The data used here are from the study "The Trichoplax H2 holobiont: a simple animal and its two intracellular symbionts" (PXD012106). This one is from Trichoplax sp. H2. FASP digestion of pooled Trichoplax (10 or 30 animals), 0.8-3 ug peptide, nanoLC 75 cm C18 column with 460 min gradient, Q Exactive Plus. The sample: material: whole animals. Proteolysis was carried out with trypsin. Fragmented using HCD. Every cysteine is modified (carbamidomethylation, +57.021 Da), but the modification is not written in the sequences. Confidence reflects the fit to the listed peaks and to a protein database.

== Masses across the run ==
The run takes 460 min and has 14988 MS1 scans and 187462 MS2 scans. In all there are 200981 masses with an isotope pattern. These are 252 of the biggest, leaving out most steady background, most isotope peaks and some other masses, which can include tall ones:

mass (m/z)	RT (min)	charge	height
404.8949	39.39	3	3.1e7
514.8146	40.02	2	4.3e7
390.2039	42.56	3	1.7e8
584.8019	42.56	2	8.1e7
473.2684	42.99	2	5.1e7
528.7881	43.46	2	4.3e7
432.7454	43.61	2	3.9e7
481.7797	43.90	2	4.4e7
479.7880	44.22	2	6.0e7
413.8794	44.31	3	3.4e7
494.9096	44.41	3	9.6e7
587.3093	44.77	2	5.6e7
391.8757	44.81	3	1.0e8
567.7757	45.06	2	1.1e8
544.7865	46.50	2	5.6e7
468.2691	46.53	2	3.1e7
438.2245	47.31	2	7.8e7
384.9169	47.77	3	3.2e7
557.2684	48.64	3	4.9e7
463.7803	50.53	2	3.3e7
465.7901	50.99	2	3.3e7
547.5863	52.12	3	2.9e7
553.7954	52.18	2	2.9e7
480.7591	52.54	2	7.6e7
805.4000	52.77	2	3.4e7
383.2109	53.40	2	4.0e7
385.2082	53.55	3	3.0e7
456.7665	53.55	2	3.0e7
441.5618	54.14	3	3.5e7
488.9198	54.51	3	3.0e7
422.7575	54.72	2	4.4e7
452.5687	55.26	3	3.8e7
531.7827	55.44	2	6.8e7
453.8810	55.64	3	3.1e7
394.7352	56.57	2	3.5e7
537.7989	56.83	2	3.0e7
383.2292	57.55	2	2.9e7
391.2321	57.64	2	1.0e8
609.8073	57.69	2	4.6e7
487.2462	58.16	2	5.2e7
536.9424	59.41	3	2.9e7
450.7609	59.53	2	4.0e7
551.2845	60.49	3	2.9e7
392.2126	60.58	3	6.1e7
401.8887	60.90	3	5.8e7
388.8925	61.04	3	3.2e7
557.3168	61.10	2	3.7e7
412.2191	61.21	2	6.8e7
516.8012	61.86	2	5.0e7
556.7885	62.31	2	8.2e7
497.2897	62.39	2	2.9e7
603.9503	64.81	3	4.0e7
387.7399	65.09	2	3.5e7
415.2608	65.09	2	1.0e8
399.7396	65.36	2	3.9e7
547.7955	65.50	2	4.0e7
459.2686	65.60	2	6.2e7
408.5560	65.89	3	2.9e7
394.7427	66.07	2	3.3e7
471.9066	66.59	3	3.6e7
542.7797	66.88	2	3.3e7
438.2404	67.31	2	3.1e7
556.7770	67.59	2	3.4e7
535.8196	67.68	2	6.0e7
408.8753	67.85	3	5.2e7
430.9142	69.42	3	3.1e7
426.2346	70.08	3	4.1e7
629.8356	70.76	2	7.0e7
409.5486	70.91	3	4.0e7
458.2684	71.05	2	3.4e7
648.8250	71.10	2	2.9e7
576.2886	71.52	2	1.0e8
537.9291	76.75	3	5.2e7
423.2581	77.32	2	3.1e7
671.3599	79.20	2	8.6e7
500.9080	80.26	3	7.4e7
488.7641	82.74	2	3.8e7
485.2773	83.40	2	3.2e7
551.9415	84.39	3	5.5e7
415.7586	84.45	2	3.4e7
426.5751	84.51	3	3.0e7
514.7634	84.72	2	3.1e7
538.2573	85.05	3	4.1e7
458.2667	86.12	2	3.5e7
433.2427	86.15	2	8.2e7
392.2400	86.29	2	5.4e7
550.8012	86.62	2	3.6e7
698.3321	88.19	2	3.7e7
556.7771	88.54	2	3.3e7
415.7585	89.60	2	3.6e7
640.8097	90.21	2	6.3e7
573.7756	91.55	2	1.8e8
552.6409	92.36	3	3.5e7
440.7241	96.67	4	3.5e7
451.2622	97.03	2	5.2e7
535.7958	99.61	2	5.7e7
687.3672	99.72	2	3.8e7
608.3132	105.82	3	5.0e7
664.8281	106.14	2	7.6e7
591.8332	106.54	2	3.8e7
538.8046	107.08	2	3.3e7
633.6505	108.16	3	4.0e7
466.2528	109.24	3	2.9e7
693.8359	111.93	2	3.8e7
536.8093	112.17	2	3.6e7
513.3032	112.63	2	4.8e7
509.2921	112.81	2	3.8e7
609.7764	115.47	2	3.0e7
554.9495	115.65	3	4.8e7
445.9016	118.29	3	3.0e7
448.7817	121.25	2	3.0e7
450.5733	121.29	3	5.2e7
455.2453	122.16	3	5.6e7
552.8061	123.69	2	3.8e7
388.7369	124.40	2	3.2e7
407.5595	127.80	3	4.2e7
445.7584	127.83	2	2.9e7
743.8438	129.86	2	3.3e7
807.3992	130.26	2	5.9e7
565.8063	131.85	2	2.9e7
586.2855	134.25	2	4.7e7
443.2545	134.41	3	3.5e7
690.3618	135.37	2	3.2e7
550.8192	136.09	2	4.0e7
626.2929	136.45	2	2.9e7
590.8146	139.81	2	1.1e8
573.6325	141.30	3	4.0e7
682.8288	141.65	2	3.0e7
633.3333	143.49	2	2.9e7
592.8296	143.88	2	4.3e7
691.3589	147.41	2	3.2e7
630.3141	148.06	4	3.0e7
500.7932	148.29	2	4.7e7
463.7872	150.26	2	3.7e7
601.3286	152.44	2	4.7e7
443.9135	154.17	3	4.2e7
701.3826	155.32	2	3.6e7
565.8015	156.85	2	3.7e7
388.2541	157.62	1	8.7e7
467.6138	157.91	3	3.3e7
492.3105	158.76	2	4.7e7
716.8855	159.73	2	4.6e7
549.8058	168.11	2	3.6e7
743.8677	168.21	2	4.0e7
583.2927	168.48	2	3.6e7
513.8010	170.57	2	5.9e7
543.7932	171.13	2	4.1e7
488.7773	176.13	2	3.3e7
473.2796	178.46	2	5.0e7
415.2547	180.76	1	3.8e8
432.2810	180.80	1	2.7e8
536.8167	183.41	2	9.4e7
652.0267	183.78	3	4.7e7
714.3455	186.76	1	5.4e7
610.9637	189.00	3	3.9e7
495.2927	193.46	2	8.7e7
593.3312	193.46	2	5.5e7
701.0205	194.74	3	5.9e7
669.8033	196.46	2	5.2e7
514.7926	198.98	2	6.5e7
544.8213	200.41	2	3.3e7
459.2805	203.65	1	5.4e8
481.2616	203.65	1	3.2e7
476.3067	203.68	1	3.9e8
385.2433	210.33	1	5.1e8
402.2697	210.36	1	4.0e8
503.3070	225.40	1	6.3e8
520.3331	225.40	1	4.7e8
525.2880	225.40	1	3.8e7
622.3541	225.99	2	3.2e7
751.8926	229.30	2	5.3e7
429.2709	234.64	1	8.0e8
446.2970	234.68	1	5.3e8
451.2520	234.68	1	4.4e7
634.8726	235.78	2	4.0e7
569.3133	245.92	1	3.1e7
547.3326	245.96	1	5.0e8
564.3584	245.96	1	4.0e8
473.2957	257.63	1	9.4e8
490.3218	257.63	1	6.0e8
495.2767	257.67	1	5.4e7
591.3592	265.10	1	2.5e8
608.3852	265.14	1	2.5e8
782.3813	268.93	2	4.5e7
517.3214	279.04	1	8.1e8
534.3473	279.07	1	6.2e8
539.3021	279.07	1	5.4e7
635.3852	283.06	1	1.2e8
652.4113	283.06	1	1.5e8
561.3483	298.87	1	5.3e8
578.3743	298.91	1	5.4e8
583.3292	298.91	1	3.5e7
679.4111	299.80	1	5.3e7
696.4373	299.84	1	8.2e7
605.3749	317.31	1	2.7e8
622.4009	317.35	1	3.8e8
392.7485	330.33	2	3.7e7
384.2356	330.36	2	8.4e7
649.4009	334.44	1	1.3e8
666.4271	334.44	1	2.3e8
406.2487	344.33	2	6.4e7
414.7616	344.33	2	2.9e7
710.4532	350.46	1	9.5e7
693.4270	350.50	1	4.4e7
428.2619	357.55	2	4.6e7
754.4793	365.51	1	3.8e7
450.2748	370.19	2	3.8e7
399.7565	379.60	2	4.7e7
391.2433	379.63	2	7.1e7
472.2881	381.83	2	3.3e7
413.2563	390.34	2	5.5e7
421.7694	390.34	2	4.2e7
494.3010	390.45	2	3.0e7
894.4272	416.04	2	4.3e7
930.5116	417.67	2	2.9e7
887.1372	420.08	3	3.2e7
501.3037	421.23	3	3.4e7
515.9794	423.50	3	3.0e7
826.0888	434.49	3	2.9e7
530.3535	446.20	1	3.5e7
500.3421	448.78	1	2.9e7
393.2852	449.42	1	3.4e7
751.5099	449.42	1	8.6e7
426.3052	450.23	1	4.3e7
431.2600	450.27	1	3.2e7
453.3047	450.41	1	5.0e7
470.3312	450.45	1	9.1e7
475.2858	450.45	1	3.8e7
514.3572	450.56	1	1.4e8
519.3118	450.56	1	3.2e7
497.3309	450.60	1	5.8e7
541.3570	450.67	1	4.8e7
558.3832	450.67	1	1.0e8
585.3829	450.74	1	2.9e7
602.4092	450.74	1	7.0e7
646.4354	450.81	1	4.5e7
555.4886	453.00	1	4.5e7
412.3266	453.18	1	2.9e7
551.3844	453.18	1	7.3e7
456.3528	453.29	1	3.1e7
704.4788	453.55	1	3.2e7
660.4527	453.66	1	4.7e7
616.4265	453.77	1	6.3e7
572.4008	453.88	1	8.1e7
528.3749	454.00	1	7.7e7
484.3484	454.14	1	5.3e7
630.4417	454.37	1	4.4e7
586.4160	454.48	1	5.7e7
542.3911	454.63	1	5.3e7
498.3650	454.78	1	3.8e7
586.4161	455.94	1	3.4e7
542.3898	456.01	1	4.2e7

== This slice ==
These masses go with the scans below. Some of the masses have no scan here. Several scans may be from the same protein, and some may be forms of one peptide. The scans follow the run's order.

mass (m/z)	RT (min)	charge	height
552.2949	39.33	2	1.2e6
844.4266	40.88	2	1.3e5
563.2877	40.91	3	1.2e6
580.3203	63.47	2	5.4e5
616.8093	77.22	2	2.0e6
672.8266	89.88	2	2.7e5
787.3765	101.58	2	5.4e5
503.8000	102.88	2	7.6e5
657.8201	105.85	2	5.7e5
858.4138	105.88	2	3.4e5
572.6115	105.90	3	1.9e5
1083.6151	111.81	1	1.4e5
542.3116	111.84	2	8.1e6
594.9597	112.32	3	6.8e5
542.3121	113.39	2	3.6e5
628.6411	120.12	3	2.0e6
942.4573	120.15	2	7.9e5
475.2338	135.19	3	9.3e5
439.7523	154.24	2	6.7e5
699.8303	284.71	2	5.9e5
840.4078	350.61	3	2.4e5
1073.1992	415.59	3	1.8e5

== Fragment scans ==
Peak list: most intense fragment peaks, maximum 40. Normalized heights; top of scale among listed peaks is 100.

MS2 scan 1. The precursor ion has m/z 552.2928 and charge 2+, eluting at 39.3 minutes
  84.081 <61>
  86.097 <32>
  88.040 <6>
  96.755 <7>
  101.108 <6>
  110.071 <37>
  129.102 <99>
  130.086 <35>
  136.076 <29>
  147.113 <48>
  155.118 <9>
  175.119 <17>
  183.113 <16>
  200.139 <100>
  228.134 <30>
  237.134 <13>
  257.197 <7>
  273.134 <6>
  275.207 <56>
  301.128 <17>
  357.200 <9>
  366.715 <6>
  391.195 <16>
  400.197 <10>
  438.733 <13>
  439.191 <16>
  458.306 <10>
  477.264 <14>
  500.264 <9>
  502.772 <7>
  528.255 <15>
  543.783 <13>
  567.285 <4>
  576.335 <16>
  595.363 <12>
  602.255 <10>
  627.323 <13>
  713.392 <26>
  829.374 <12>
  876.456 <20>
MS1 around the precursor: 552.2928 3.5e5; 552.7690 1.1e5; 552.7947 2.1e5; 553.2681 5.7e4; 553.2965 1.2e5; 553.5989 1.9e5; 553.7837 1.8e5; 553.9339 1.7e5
Ion assignments:
200.139	a2
129.102	y1-H2O
84.081	imm(K-NH3)
275.207	y2
147.113	y1
110.071	imm(H)
130.086	y1-NH3
86.097	imm(L/I)
228.134	b2
136.076	imm(Y)
713.392	y6
876.456	y7
301.128	int YH
576.335	y5
391.195	b3
439.191	int HVSD
528.255	b4
477.264	y4
627.323	b5
543.783	p-NH3(2+)
438.733	y7(2+)
237.134	int HV
829.374	b7
400.197	int YHV
500.264	a4
357.200	y6(2+)
257.197	y2-H2O
101.108	imm(K)
88.040	imm(D)
273.134	int YH-CO
Putative IDs:
1) NLYHVSDKK 0.90

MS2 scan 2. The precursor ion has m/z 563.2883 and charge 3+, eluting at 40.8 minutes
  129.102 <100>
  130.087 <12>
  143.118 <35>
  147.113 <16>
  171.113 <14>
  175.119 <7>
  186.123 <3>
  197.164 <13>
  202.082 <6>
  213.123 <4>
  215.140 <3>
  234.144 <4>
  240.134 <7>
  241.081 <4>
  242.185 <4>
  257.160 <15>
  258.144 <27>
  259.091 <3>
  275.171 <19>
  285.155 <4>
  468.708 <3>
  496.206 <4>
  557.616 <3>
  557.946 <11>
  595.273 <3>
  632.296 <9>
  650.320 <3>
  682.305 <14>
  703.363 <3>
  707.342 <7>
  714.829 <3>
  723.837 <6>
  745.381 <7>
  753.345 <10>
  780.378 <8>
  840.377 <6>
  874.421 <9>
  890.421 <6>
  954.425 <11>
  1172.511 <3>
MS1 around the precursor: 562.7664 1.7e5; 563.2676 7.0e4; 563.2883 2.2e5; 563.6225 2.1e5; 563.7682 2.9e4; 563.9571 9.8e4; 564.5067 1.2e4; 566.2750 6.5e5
Ion assignments:
129.102	y1-H2O
258.144	y2-NH3
275.171	y2
147.113	y1
257.160	y2-H2O
130.087	y1-NH3
874.421	y7
632.296	y5
780.378	y13(2+)
745.381	y6
707.342	b12(2+)
723.837	y12(2+)
242.185	b2
557.616	p-NH3(3+)
714.829	y12-H2O(2+)
Putative IDs:
1) KIEEEGKELNQDQK 0.99
Another precursor seems to contribute: AVNSASVM[Oxidation]DSK (2+, m/z 562.77): b2 171.113, y2 234.144, b3 285.155, y4 496.206, y5 595.273, y6 682.305, y7 753.345, y8 840.377

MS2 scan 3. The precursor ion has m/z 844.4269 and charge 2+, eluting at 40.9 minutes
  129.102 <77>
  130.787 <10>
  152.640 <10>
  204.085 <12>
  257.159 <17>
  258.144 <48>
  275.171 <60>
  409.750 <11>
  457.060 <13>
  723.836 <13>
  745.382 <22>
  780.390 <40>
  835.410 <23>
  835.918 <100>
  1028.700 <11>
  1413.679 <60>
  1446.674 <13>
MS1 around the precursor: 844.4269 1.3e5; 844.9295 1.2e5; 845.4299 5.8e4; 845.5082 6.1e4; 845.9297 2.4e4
Same neutral mass as scan 2, at another charge and at about the same time. Shared peaks include scan 2's y2, y6, y12(2+) and y13(2+).
Ion assignments:
835.918	p-NH3(2+)
129.102	y1-H2O
1413.679	b12
275.171	y2
258.144	y2-NH3
780.390	y13(2+)
835.410	p-H2O(2+)
745.382	y6
257.159	y2-H2O
723.836	y12(2+)
1446.674	y12
Putative IDs:
1) KIEEEGKELNQDQK 0.90

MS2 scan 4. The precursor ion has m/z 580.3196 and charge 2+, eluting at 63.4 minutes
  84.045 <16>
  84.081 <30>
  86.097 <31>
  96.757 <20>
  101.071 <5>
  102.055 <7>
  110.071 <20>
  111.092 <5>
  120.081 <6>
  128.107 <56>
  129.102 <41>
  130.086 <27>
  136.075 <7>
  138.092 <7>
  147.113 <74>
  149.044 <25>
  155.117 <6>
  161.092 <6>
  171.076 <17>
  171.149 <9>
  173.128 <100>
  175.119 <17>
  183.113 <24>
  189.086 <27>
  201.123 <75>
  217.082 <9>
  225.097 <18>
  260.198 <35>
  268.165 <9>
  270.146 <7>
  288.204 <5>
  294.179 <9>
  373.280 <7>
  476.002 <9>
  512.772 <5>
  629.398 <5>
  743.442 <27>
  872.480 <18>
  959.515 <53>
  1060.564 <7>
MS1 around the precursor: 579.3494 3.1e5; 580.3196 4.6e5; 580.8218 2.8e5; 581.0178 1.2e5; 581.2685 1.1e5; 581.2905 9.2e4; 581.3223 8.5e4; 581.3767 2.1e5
Ion assignments:
173.128	a2
201.123	b2
147.113	y1
959.515	y8
129.102	y1-H2O
260.198	y2
86.097	imm(L/I)
84.081	imm(K-NH3)
189.086	int TS
130.086	y1-NH3
743.442	y6
183.113	b2-H2O
872.480	y7
171.076	int TS-H2O
84.045	imm(E-H2O)
217.082	int SE
270.146	b3-H2O
102.055	imm(E)
373.280	y3
1060.564	y9
161.092	int TS-CO
629.398	y5
101.071	imm(Q)
Putative IDs:
1) VTSENQQILK 0.99

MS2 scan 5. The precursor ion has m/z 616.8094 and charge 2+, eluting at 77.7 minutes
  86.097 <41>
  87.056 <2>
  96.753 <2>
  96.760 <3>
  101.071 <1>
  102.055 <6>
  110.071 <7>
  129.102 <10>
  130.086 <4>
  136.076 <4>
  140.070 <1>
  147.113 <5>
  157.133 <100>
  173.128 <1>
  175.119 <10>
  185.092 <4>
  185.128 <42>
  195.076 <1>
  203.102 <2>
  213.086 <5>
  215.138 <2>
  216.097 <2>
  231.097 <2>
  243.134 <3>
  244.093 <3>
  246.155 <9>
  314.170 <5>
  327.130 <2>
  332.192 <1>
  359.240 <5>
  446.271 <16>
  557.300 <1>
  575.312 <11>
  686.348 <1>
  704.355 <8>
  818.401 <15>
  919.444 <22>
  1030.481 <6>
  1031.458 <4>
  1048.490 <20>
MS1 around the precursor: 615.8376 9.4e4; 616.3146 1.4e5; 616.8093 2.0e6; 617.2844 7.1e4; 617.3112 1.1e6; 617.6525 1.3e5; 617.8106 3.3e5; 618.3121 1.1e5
Ion assignments:
157.133	a2
185.128	b2
86.097	imm(L/I)
919.444	y8
1048.490	y9
446.271	y4
818.401	y7
575.312	y5
175.119	y1
246.155	y2
704.355	y6
1030.481	y9-H2O
102.055	imm(E)
213.086	int ET-H2O
314.170	b3
359.240	y3
1031.458	y9-NH3
244.093	int NE
243.134	int IE
203.102	int ET-CO
87.056	imm(N)
216.097	int TN
215.138	int IE-CO
231.097	int ET
686.348	y6-H2O
557.300	y5-H2O
Putative IDs:
1) AIETNEESLAR 0.99

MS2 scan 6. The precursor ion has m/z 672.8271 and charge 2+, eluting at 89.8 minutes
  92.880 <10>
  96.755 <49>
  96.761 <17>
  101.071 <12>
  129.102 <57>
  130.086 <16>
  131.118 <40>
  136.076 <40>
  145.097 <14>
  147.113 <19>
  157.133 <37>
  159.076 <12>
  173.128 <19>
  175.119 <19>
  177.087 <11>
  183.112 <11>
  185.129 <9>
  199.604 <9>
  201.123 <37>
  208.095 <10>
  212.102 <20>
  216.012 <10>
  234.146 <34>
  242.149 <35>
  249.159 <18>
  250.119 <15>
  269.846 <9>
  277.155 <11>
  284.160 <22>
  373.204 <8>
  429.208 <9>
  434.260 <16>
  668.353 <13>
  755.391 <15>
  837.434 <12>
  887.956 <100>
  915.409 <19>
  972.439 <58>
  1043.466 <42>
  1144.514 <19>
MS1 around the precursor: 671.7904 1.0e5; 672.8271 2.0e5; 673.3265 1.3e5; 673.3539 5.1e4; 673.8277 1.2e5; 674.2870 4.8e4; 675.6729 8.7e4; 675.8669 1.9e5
Ion assignments:
972.439	y9
129.102	y1-H2O
1043.466	y10
136.076	imm(Y)
201.123	b2
234.146	y2
284.160	b3-H2O
1144.514	y11
173.128	a2
915.409	y8
147.113	y1
130.086	y1-NH3
434.260	y4
755.391	y7
668.353	y6
159.076	int SA
183.112	b2-H2O
373.204	b4
Putative IDs:
1) ISTAGCSAYSISK 0.99

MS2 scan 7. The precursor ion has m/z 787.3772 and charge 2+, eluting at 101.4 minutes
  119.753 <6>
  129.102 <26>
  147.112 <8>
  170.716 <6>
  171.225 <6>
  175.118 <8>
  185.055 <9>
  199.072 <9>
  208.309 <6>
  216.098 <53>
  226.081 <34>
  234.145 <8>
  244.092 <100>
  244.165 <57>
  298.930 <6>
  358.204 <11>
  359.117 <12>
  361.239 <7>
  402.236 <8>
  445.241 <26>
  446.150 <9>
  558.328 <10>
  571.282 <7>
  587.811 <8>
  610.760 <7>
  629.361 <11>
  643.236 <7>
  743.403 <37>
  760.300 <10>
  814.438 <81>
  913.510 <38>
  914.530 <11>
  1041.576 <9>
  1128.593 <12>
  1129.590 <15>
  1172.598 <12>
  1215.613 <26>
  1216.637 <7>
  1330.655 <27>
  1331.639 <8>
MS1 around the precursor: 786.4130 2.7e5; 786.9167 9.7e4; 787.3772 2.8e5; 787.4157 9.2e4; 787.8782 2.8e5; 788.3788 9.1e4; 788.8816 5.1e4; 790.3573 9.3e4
Ion assignments:
244.092	b2
814.438	y8
244.165	y2
216.098	a2
913.510	y9
743.403	y7
226.081	b2-H2O
1330.655	y13
445.241	y4
129.102	y1-H2O
1215.613	y12
1129.590	y11 iso1
1128.593	y11
359.117	b3
629.361	y6
358.204	y3
558.328	y5
760.300	b7
446.150	b4
1041.576	y10
147.112	y1
643.236	b6-H2O
Putative IDs:
1) NEDSSQVANALSNPK 0.99

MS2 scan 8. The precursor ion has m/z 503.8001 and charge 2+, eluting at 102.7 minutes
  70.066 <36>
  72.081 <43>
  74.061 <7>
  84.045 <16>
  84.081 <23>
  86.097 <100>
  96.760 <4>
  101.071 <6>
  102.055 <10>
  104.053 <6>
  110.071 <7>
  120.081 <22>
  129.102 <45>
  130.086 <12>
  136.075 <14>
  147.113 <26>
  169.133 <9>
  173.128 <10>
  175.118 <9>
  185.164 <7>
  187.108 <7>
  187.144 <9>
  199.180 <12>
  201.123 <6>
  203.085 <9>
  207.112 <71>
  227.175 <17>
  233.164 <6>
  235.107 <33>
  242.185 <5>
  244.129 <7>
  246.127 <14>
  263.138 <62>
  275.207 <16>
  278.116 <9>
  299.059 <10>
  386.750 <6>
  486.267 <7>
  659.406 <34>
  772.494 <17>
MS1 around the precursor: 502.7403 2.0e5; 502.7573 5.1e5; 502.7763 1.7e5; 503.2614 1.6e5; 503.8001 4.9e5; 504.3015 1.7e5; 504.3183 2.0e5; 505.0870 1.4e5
Ion assignments:
86.097	imm(L/I)
207.112	a2
129.102	y1-H2O
72.081	imm(V)
659.406	y6
235.107	b2
147.113	y1
84.081	imm(K-NH3)
120.081	imm(F)
772.494	y7
275.207	y2
130.086	y1-NH3
486.267	b5-H2O
244.129	int DK
386.750	y7(2+)
Putative IDs:
1) SFIGVIDKK 0.99

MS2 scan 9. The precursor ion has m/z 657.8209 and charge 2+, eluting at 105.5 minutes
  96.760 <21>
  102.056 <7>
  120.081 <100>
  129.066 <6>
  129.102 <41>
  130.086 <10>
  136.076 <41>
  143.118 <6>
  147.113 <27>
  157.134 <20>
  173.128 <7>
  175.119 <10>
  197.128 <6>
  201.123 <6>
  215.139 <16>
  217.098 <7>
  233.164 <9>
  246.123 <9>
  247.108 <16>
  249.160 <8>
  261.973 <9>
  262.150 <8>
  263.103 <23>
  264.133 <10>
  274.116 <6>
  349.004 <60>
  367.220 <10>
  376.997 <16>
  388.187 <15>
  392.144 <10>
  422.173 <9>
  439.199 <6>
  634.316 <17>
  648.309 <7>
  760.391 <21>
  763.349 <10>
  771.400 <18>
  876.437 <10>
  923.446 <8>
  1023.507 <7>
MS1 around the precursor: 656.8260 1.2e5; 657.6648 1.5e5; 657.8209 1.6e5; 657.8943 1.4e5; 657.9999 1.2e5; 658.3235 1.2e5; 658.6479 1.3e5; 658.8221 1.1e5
Ion assignments:
120.081	imm(F)
129.102	y1-H2O
136.076	imm(Y)
147.113	y1
634.316	y7
264.133	a2
876.437	y9
130.086	y1-NH3
763.349	y8
422.173	b3-NH3
102.056	imm(E)
1023.507	y10
274.116	b2-H2O
439.199	b3
Putative IDs:
1) QYFLEGSNGATK 0.90

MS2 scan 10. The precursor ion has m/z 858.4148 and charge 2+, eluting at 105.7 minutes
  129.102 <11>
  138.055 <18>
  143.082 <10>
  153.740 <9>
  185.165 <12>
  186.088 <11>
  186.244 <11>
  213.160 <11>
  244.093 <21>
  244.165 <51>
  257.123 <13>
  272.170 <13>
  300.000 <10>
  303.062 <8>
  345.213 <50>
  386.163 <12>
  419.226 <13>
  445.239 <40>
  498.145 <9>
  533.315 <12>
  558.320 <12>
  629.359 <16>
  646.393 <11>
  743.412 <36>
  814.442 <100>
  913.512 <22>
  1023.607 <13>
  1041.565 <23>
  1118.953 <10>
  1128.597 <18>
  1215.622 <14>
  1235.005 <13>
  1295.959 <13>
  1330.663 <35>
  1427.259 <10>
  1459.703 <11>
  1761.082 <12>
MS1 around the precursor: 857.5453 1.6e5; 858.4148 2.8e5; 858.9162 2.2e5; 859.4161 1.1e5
Against scan 7, the neutral mass is about 142.08 Da heavier. The peaks in common include that scan's y6, y7, y8, y9, y10, y11, y12 and y13. Shifted by that mass: that scan's b2 to 386.163 (b4 here).
Ion assignments:
814.442	y8
244.165	y2
445.239	y4
743.412	y7
1330.663	y13
1041.565	y10
913.512	y9
244.093	int NE
1128.597	y11
629.359	y6
1215.622	y12
257.123	b3
386.163	b4
558.320	y5
1459.703	y14
186.088	int AN
129.102	y1-H2O
143.082	b2
Putative IDs:
1) AANEDSSQVANALSNPK 0.99

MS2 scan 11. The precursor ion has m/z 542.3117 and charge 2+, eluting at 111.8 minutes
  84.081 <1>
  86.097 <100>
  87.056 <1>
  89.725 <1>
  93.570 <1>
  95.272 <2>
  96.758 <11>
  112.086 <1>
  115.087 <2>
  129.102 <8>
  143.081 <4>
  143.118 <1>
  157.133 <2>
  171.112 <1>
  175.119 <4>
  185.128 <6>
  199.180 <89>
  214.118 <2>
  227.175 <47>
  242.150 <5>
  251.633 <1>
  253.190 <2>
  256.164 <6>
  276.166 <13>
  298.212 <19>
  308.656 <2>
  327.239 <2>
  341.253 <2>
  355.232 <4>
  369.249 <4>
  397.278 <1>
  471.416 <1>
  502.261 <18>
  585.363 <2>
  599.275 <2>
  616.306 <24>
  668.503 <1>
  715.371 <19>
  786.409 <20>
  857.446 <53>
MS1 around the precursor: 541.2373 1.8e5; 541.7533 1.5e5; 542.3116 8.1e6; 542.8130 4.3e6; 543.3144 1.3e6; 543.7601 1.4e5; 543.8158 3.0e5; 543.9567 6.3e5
Ion assignments:
86.097	imm(L/I)
199.180	a2
857.446	y8
227.175	b2
616.306	y5
786.409	y7
715.371	y6
298.212	b3
502.261	y4
276.166	y2
256.164	int LAA
185.128	int LA
242.150	int AAV
355.232	int LAAV
369.249	b4
143.081	int AA
175.119	y1
308.656	y5(2+)
214.118	int VN
157.133	int LA-CO
341.253	a4
115.087	int AA-CO
599.275	y5-NH3
143.118	int AV-CO
171.112	int AV
87.056	imm(N)
112.086	imm(R-NH3)
Putative IDs:
1) LLAAVNPETR 0.99

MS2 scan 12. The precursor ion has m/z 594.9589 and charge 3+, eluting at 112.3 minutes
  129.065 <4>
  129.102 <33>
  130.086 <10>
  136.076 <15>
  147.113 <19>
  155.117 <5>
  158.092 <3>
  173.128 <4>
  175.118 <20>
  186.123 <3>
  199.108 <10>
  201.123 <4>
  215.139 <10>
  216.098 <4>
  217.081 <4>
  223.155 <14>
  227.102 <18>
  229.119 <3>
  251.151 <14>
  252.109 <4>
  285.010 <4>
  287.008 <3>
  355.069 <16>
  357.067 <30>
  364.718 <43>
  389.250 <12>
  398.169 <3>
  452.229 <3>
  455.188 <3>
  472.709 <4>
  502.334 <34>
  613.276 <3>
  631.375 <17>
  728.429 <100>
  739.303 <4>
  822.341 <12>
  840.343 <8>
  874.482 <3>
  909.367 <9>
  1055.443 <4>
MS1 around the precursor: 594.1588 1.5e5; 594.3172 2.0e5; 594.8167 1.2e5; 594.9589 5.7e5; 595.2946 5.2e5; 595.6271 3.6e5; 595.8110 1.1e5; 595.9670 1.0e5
Ion assignments:
728.429	y6
364.718	y6(2+)
502.334	y4
175.118	y1
227.102	int PE
631.375	y5
389.250	y3
822.341	b8-H2O
199.108	int PE-CO
215.139	int IT
909.367	b9-H2O
840.343	b8
201.123	a2
739.303	b7
1055.443	b10
252.109	int NH
216.098	int SQ
455.188	b9-H2O(2+)
158.092	y1-NH3
229.119	b2
186.123	y3-H2O(2+)
Putative IDs:
1) LDNHSN[Deamidated]GTSQPEITLR 0.75
2) LDN[Deamidated]HSNGTSQPEITLR 0.15

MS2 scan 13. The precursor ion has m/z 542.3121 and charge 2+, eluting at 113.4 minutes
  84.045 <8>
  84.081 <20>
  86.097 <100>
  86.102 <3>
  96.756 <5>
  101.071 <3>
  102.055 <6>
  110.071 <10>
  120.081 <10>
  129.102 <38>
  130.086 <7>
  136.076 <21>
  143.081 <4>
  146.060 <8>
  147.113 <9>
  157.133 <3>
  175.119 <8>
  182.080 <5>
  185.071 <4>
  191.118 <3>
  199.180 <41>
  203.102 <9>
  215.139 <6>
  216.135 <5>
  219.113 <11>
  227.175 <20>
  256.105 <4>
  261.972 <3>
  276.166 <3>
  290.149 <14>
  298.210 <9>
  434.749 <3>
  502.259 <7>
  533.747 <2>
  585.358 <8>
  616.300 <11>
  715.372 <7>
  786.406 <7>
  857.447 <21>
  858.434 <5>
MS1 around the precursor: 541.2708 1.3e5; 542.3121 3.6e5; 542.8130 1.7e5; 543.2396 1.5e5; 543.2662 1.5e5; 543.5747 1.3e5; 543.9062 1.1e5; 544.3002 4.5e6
The same precursor as scan 11, but 2 min later. Recurring here: that scan's b3, y1, y2, y4, y5, y6, y7 and y8.
Ion assignments:
86.097	imm(L/I)
199.180	a2
857.447	y8
227.175	b2
616.300	y5
298.210	b3
175.119	y1
84.045	imm(E-H2O)
715.372	y6
786.406	y7
502.259	y4
102.055	imm(E)
143.081	int AA
276.166	y2
Putative IDs:
1) LLAAVNPETR 0.99

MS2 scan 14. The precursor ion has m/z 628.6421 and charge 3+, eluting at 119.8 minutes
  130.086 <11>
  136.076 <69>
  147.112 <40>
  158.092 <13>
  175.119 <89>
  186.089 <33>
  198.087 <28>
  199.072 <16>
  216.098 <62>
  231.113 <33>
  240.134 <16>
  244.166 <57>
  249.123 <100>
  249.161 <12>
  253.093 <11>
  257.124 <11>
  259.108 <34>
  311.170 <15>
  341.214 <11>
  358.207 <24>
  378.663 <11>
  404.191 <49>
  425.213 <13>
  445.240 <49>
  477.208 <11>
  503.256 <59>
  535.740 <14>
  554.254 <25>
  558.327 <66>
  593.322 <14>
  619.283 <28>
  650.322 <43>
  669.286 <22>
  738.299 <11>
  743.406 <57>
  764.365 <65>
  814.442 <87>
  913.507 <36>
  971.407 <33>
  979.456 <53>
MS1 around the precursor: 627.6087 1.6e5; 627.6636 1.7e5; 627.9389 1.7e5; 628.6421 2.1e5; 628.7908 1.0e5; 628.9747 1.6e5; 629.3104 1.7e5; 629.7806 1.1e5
Compared with scan 10, this peptide measures about 168.09 Da heavier. Shared peaks include scan 10's y2, y4, y5, y7, y8 and y9. Shifted by that mass: scan 10's b2 to 311.170 (b4 here), b3 to 425.213 (b5 here), b4 to 554.254 (b6 here).
Ion assignments:
814.442	y8
558.327	y5
743.406	y7
244.166	y2
445.240	y4
147.112	y1
913.507	y9
971.407	b10
554.254	b6
358.207	y3
669.286	b7
240.134	b3
311.170	b4
425.213	b5
257.124	int AAN
130.086	y1-NH3
738.299	b8-H2O
Putative IDs:
1) PAAANEDSSQVANALSNPK 0.99
Another precursor seems to contribute: EFSQNFVNDR (2+, m/z 628.29): y1 175.119, y3 404.191, y4 503.256, y5 650.322, y6 764.365, y8 979.456

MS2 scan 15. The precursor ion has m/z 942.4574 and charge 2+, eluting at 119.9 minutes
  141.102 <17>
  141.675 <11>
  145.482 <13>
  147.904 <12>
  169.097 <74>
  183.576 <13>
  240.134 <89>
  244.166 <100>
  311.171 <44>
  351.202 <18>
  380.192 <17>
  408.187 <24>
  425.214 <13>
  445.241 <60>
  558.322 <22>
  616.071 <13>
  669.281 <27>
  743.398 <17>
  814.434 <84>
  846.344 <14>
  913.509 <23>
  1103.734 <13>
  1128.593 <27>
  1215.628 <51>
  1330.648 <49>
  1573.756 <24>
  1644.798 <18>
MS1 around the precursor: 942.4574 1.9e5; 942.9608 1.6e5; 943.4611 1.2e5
Same neutral mass as scan 14, at another charge and at about the same time. Recurring here: scan 14's b5, b7, y2, y4, y5, y7, y8 and y9.
Ion assignments:
244.166	y2
240.134	b3
814.434	y8
169.097	b2
445.241	y4
1215.628	y12
1330.648	y13
311.171	b4
669.281	b7
1128.593	y11
1573.756	y15
408.187	b5-NH3
913.509	y9
558.322	y5
1644.798	y16
743.398	y7
141.102	a2
425.214	b5
Putative IDs:
1) PAAANEDSSQVANALSNPK 0.99

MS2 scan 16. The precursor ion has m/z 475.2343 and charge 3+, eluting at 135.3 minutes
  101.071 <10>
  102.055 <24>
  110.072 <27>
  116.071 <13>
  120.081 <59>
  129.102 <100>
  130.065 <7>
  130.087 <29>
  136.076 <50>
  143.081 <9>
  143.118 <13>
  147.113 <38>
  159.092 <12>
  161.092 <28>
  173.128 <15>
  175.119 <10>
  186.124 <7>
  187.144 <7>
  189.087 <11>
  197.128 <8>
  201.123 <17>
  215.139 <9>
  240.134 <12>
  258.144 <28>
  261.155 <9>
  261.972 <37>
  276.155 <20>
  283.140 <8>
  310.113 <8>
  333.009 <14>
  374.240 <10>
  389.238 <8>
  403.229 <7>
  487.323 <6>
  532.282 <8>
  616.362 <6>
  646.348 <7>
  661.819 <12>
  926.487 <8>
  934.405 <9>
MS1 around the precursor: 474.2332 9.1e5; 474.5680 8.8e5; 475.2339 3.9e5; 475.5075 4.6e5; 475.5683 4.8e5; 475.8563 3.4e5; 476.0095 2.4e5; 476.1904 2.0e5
Ion assignments:
129.102	y1-H2O
120.081	imm(F)
136.076	imm(Y)
147.113	y1
130.087	y1-NH3
258.144	y2-H2O
161.092	a2
110.072	imm(H)
102.055	imm(E)
276.155	y2
661.819	y11(2+)
189.087	b2
310.113	int GDH
926.487	y7
389.238	y3
532.282	y8(2+)
616.362	y5
Putative IDs:
1) TSGDHFYNLIEK 0.99

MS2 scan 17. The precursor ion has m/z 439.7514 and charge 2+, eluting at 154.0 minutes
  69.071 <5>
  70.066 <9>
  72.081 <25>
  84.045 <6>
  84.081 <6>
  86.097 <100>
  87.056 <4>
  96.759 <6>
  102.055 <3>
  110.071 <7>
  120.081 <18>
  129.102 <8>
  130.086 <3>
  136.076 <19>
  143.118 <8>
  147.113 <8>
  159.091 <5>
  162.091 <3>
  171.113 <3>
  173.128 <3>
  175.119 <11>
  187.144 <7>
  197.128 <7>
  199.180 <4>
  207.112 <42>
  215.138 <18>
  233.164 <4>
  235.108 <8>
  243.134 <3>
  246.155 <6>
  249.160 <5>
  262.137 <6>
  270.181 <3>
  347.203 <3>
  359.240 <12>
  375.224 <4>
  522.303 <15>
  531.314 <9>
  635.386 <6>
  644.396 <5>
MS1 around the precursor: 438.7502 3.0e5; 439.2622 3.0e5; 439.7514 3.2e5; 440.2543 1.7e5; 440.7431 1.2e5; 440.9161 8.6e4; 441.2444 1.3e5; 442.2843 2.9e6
Against scan 8, this peptide measures about 128.10 Da lighter. Shared peaks include scan 8's b2 and y1. Shifted by that mass: that scan's y6 to 531.314 (y5 here), y7 to 644.396 (y6 here).
Ion assignments:
86.097	imm(L/I)
207.112	a2
72.081	imm(V)
120.081	imm(F)
531.314	y5
235.108	b2
143.118	int IG-CO
129.102	y1-H2O
147.113	y1
84.081	imm(K-NH3)
262.137	y2
644.396	y6
375.224	y3
130.086	y1-NH3
270.181	int IGV
171.113	int IG
Putative IDs:
1) SFIGVIDK 0.98

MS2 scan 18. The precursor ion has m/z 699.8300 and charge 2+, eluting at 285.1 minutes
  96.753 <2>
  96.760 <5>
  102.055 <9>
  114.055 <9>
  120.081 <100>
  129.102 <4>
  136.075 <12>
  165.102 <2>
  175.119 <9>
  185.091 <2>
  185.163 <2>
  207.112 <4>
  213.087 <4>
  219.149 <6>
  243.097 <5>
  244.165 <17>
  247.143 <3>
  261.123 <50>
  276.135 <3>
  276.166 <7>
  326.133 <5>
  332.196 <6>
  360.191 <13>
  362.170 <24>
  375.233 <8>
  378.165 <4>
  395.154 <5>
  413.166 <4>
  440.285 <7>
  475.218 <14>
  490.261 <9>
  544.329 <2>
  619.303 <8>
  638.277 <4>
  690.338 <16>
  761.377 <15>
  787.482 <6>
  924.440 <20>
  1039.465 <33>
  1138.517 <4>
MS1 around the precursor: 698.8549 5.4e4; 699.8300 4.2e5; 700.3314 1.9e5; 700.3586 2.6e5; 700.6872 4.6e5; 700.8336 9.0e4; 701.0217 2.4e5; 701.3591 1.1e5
Ion assignments:
120.081	imm(F)
261.123	b2
1039.465	y9
362.170	int FVD
924.440	y8
690.338	y6
761.377	y7
475.218	b4
360.191	b3
136.075	imm(Y)
114.055	b1
102.055	imm(E)
175.119	y1
490.261	y4
375.233	y3
619.303	y5
276.166	y2
219.149	int FV-CO
332.196	a3
378.165	int VDY
638.277	b5
247.143	int FV
Putative IDs:
1) [Acetyl]-AFVDYAAEDVTR 0.99

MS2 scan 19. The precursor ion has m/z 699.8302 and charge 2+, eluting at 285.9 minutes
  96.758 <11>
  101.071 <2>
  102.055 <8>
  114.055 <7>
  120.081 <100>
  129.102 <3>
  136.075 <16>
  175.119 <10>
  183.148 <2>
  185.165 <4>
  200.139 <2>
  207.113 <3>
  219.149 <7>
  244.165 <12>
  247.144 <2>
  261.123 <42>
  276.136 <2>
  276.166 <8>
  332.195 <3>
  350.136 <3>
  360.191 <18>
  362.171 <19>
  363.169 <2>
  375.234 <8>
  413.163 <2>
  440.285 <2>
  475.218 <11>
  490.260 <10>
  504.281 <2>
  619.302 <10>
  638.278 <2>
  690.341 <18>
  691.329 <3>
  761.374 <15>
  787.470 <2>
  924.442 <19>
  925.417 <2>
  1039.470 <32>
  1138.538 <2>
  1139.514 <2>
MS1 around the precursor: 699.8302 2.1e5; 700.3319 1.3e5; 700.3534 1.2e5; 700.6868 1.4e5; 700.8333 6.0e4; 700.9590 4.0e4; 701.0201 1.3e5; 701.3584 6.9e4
The same precursor as scan 18. The peaks in common include that scan's y2, y3, y4, y5, y6, y7, y8 and y9.
Ion assignments:
120.081	imm(F)
261.123	b2
1039.470	y9
362.171	int FVD
924.442	y8
360.191	b3
690.341	y6
136.075	imm(Y)
761.374	y7
475.218	b4
175.119	y1
619.302	y5
490.260	y4
102.055	imm(E)
375.234	y3
276.166	y2
219.149	int FV-CO
114.055	b1
332.195	a3
350.136	int DYA
638.278	b5
1138.538	y10
247.144	int FV
Putative IDs:
1) [Acetyl]-AFVDYAAEDVTR 0.99

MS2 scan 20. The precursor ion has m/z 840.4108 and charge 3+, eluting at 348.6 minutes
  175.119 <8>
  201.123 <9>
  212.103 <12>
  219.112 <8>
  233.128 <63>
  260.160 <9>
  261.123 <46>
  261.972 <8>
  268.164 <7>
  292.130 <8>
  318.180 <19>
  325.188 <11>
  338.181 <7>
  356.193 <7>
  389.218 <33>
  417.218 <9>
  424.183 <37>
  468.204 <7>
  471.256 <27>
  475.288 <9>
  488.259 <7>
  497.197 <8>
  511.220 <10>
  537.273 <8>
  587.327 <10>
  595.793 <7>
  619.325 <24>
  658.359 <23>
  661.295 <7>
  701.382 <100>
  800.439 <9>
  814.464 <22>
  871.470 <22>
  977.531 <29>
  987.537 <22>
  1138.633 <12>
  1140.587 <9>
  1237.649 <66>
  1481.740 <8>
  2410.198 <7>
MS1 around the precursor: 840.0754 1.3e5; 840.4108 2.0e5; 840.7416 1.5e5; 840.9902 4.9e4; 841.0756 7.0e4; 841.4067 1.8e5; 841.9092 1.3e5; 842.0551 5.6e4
Ion assignments: none
Putative IDs: unassigned

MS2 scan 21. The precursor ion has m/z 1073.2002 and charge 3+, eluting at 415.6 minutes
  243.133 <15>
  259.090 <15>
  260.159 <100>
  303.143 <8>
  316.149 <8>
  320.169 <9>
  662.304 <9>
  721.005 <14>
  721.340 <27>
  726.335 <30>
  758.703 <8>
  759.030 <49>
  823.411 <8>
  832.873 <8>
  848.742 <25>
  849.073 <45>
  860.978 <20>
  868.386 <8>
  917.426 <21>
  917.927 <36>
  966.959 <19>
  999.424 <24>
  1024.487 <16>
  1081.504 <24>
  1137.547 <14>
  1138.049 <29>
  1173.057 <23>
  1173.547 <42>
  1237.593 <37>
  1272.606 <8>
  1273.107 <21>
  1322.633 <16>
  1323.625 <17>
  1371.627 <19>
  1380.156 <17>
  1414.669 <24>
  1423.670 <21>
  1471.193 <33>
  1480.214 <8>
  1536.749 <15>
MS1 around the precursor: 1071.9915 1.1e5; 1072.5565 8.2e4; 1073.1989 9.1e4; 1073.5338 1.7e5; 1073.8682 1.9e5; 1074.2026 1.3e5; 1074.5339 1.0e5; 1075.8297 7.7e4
Ion assignments:
260.159	y2
917.927	b16(2+) iso1
1471.193	b27-NH3(2+)
726.335	b12(2+)
1138.049	b20(2+) iso1
1414.669	b26-NH3(2+)
999.424	b8
1173.057	b21(2+)
917.426	b16(2+)
1273.107	b23(2+) iso1
966.959	b17(2+)
243.133	y2-NH3
1137.547	b20(2+)
662.304	b11(2+)
320.169	b2
303.143	b2-NH3
316.149	int DSI
1272.606	b23(2+)
Putative IDs:
1) YRPSDENHPQVQPDAVVNNLAQAVDSILQ 0.90

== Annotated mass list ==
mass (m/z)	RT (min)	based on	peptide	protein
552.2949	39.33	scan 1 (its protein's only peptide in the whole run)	NLYHVSDKK	GST C-terminal domain-containing protein (B3RX26) (rests on one peptide)
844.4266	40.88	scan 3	KIEEEGKELNQDQK	Caprin-1 dimerization domain-containing protein (B3SDI8)
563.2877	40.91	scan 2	KIEEEGKELNQDQK	Caprin-1 dimerization domain-containing protein (B3SDI8)
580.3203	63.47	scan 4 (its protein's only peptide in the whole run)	VTSENQQILK	Cilia- and flagella-associated protein 97 (B3S7M4) (rests on one peptide)
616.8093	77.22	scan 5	AIETNEESLAR	Caprin-1 dimerization domain-containing protein (B3SDI8)
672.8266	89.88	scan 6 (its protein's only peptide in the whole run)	ISTAGCSAYSISK	Uncharacterized protein (B3RT58) (rests on one peptide)
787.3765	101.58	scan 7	NEDSSQVANALSNPK	Caprin-1 dimerization domain-containing protein (B3SDI8)
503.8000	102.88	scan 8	SFIGVIDKK	Caprin-1 dimerization domain-containing protein (B3SDI8)
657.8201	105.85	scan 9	QYFLEGSNGATK	Caprin-1 dimerization domain-containing protein (B3SDI8)
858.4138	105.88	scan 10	AANEDSSQVANALSNPK	Caprin-1 dimerization domain-containing protein (B3SDI8)
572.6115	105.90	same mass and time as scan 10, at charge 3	AANEDSSQVANALSNPK	Caprin-1 dimerization domain-containing protein (B3SDI8)
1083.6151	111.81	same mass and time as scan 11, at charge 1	LLAAVNPETR	Caprin-1 dimerization domain-containing protein (B3SDI8)
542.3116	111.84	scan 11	LLAAVNPETR	Caprin-1 dimerization domain-containing protein (B3SDI8)
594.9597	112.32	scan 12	LDNHSN[Deamidated]GTSQPEITLR (site uncertain)	Deoxyuridine 5'-triphosphate nucleotidohydrolase (B3RU43)
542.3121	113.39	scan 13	LLAAVNPETR	Caprin-1 dimerization domain-containing protein (B3SDI8)
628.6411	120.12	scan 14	PAAANEDSSQVANALSNPK	Caprin-1 dimerization domain-containing protein (B3SDI8)
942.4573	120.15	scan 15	PAAANEDSSQVANALSNPK	Caprin-1 dimerization domain-containing protein (B3SDI8)
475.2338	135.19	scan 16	TSGDHFYNLIEK	Caprin-1 dimerization domain-containing protein (B3SDI8)
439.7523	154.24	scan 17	SFIGVIDK	Caprin-1 dimerization domain-containing protein (B3SDI8)
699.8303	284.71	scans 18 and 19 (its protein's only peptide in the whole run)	[Acetyl]-AFVDYAAEDVTR	TLC domain-containing protein (B3S330) (rests on one peptide)
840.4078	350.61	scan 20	unknown	-
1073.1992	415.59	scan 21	YRPSDENHPQVQPDAVVNNLAQAVDSILQ	Phospholysine phosphohistidine inorganic pyrophosphate phosphatase (B3SB13)

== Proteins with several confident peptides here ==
- Scans 2, 3, 5, 7, 8, 9, 10, 11, 13, 14, 15, 16 and 17: 10 peptides of Caprin-1 dimerization domain-containing protein (TRIADDRAFT_62347, B3SDI8, Trichoplax adhaerens). These scans cover residues 2-40, 56-69, 131-152 and 176-187 of its 396 residues.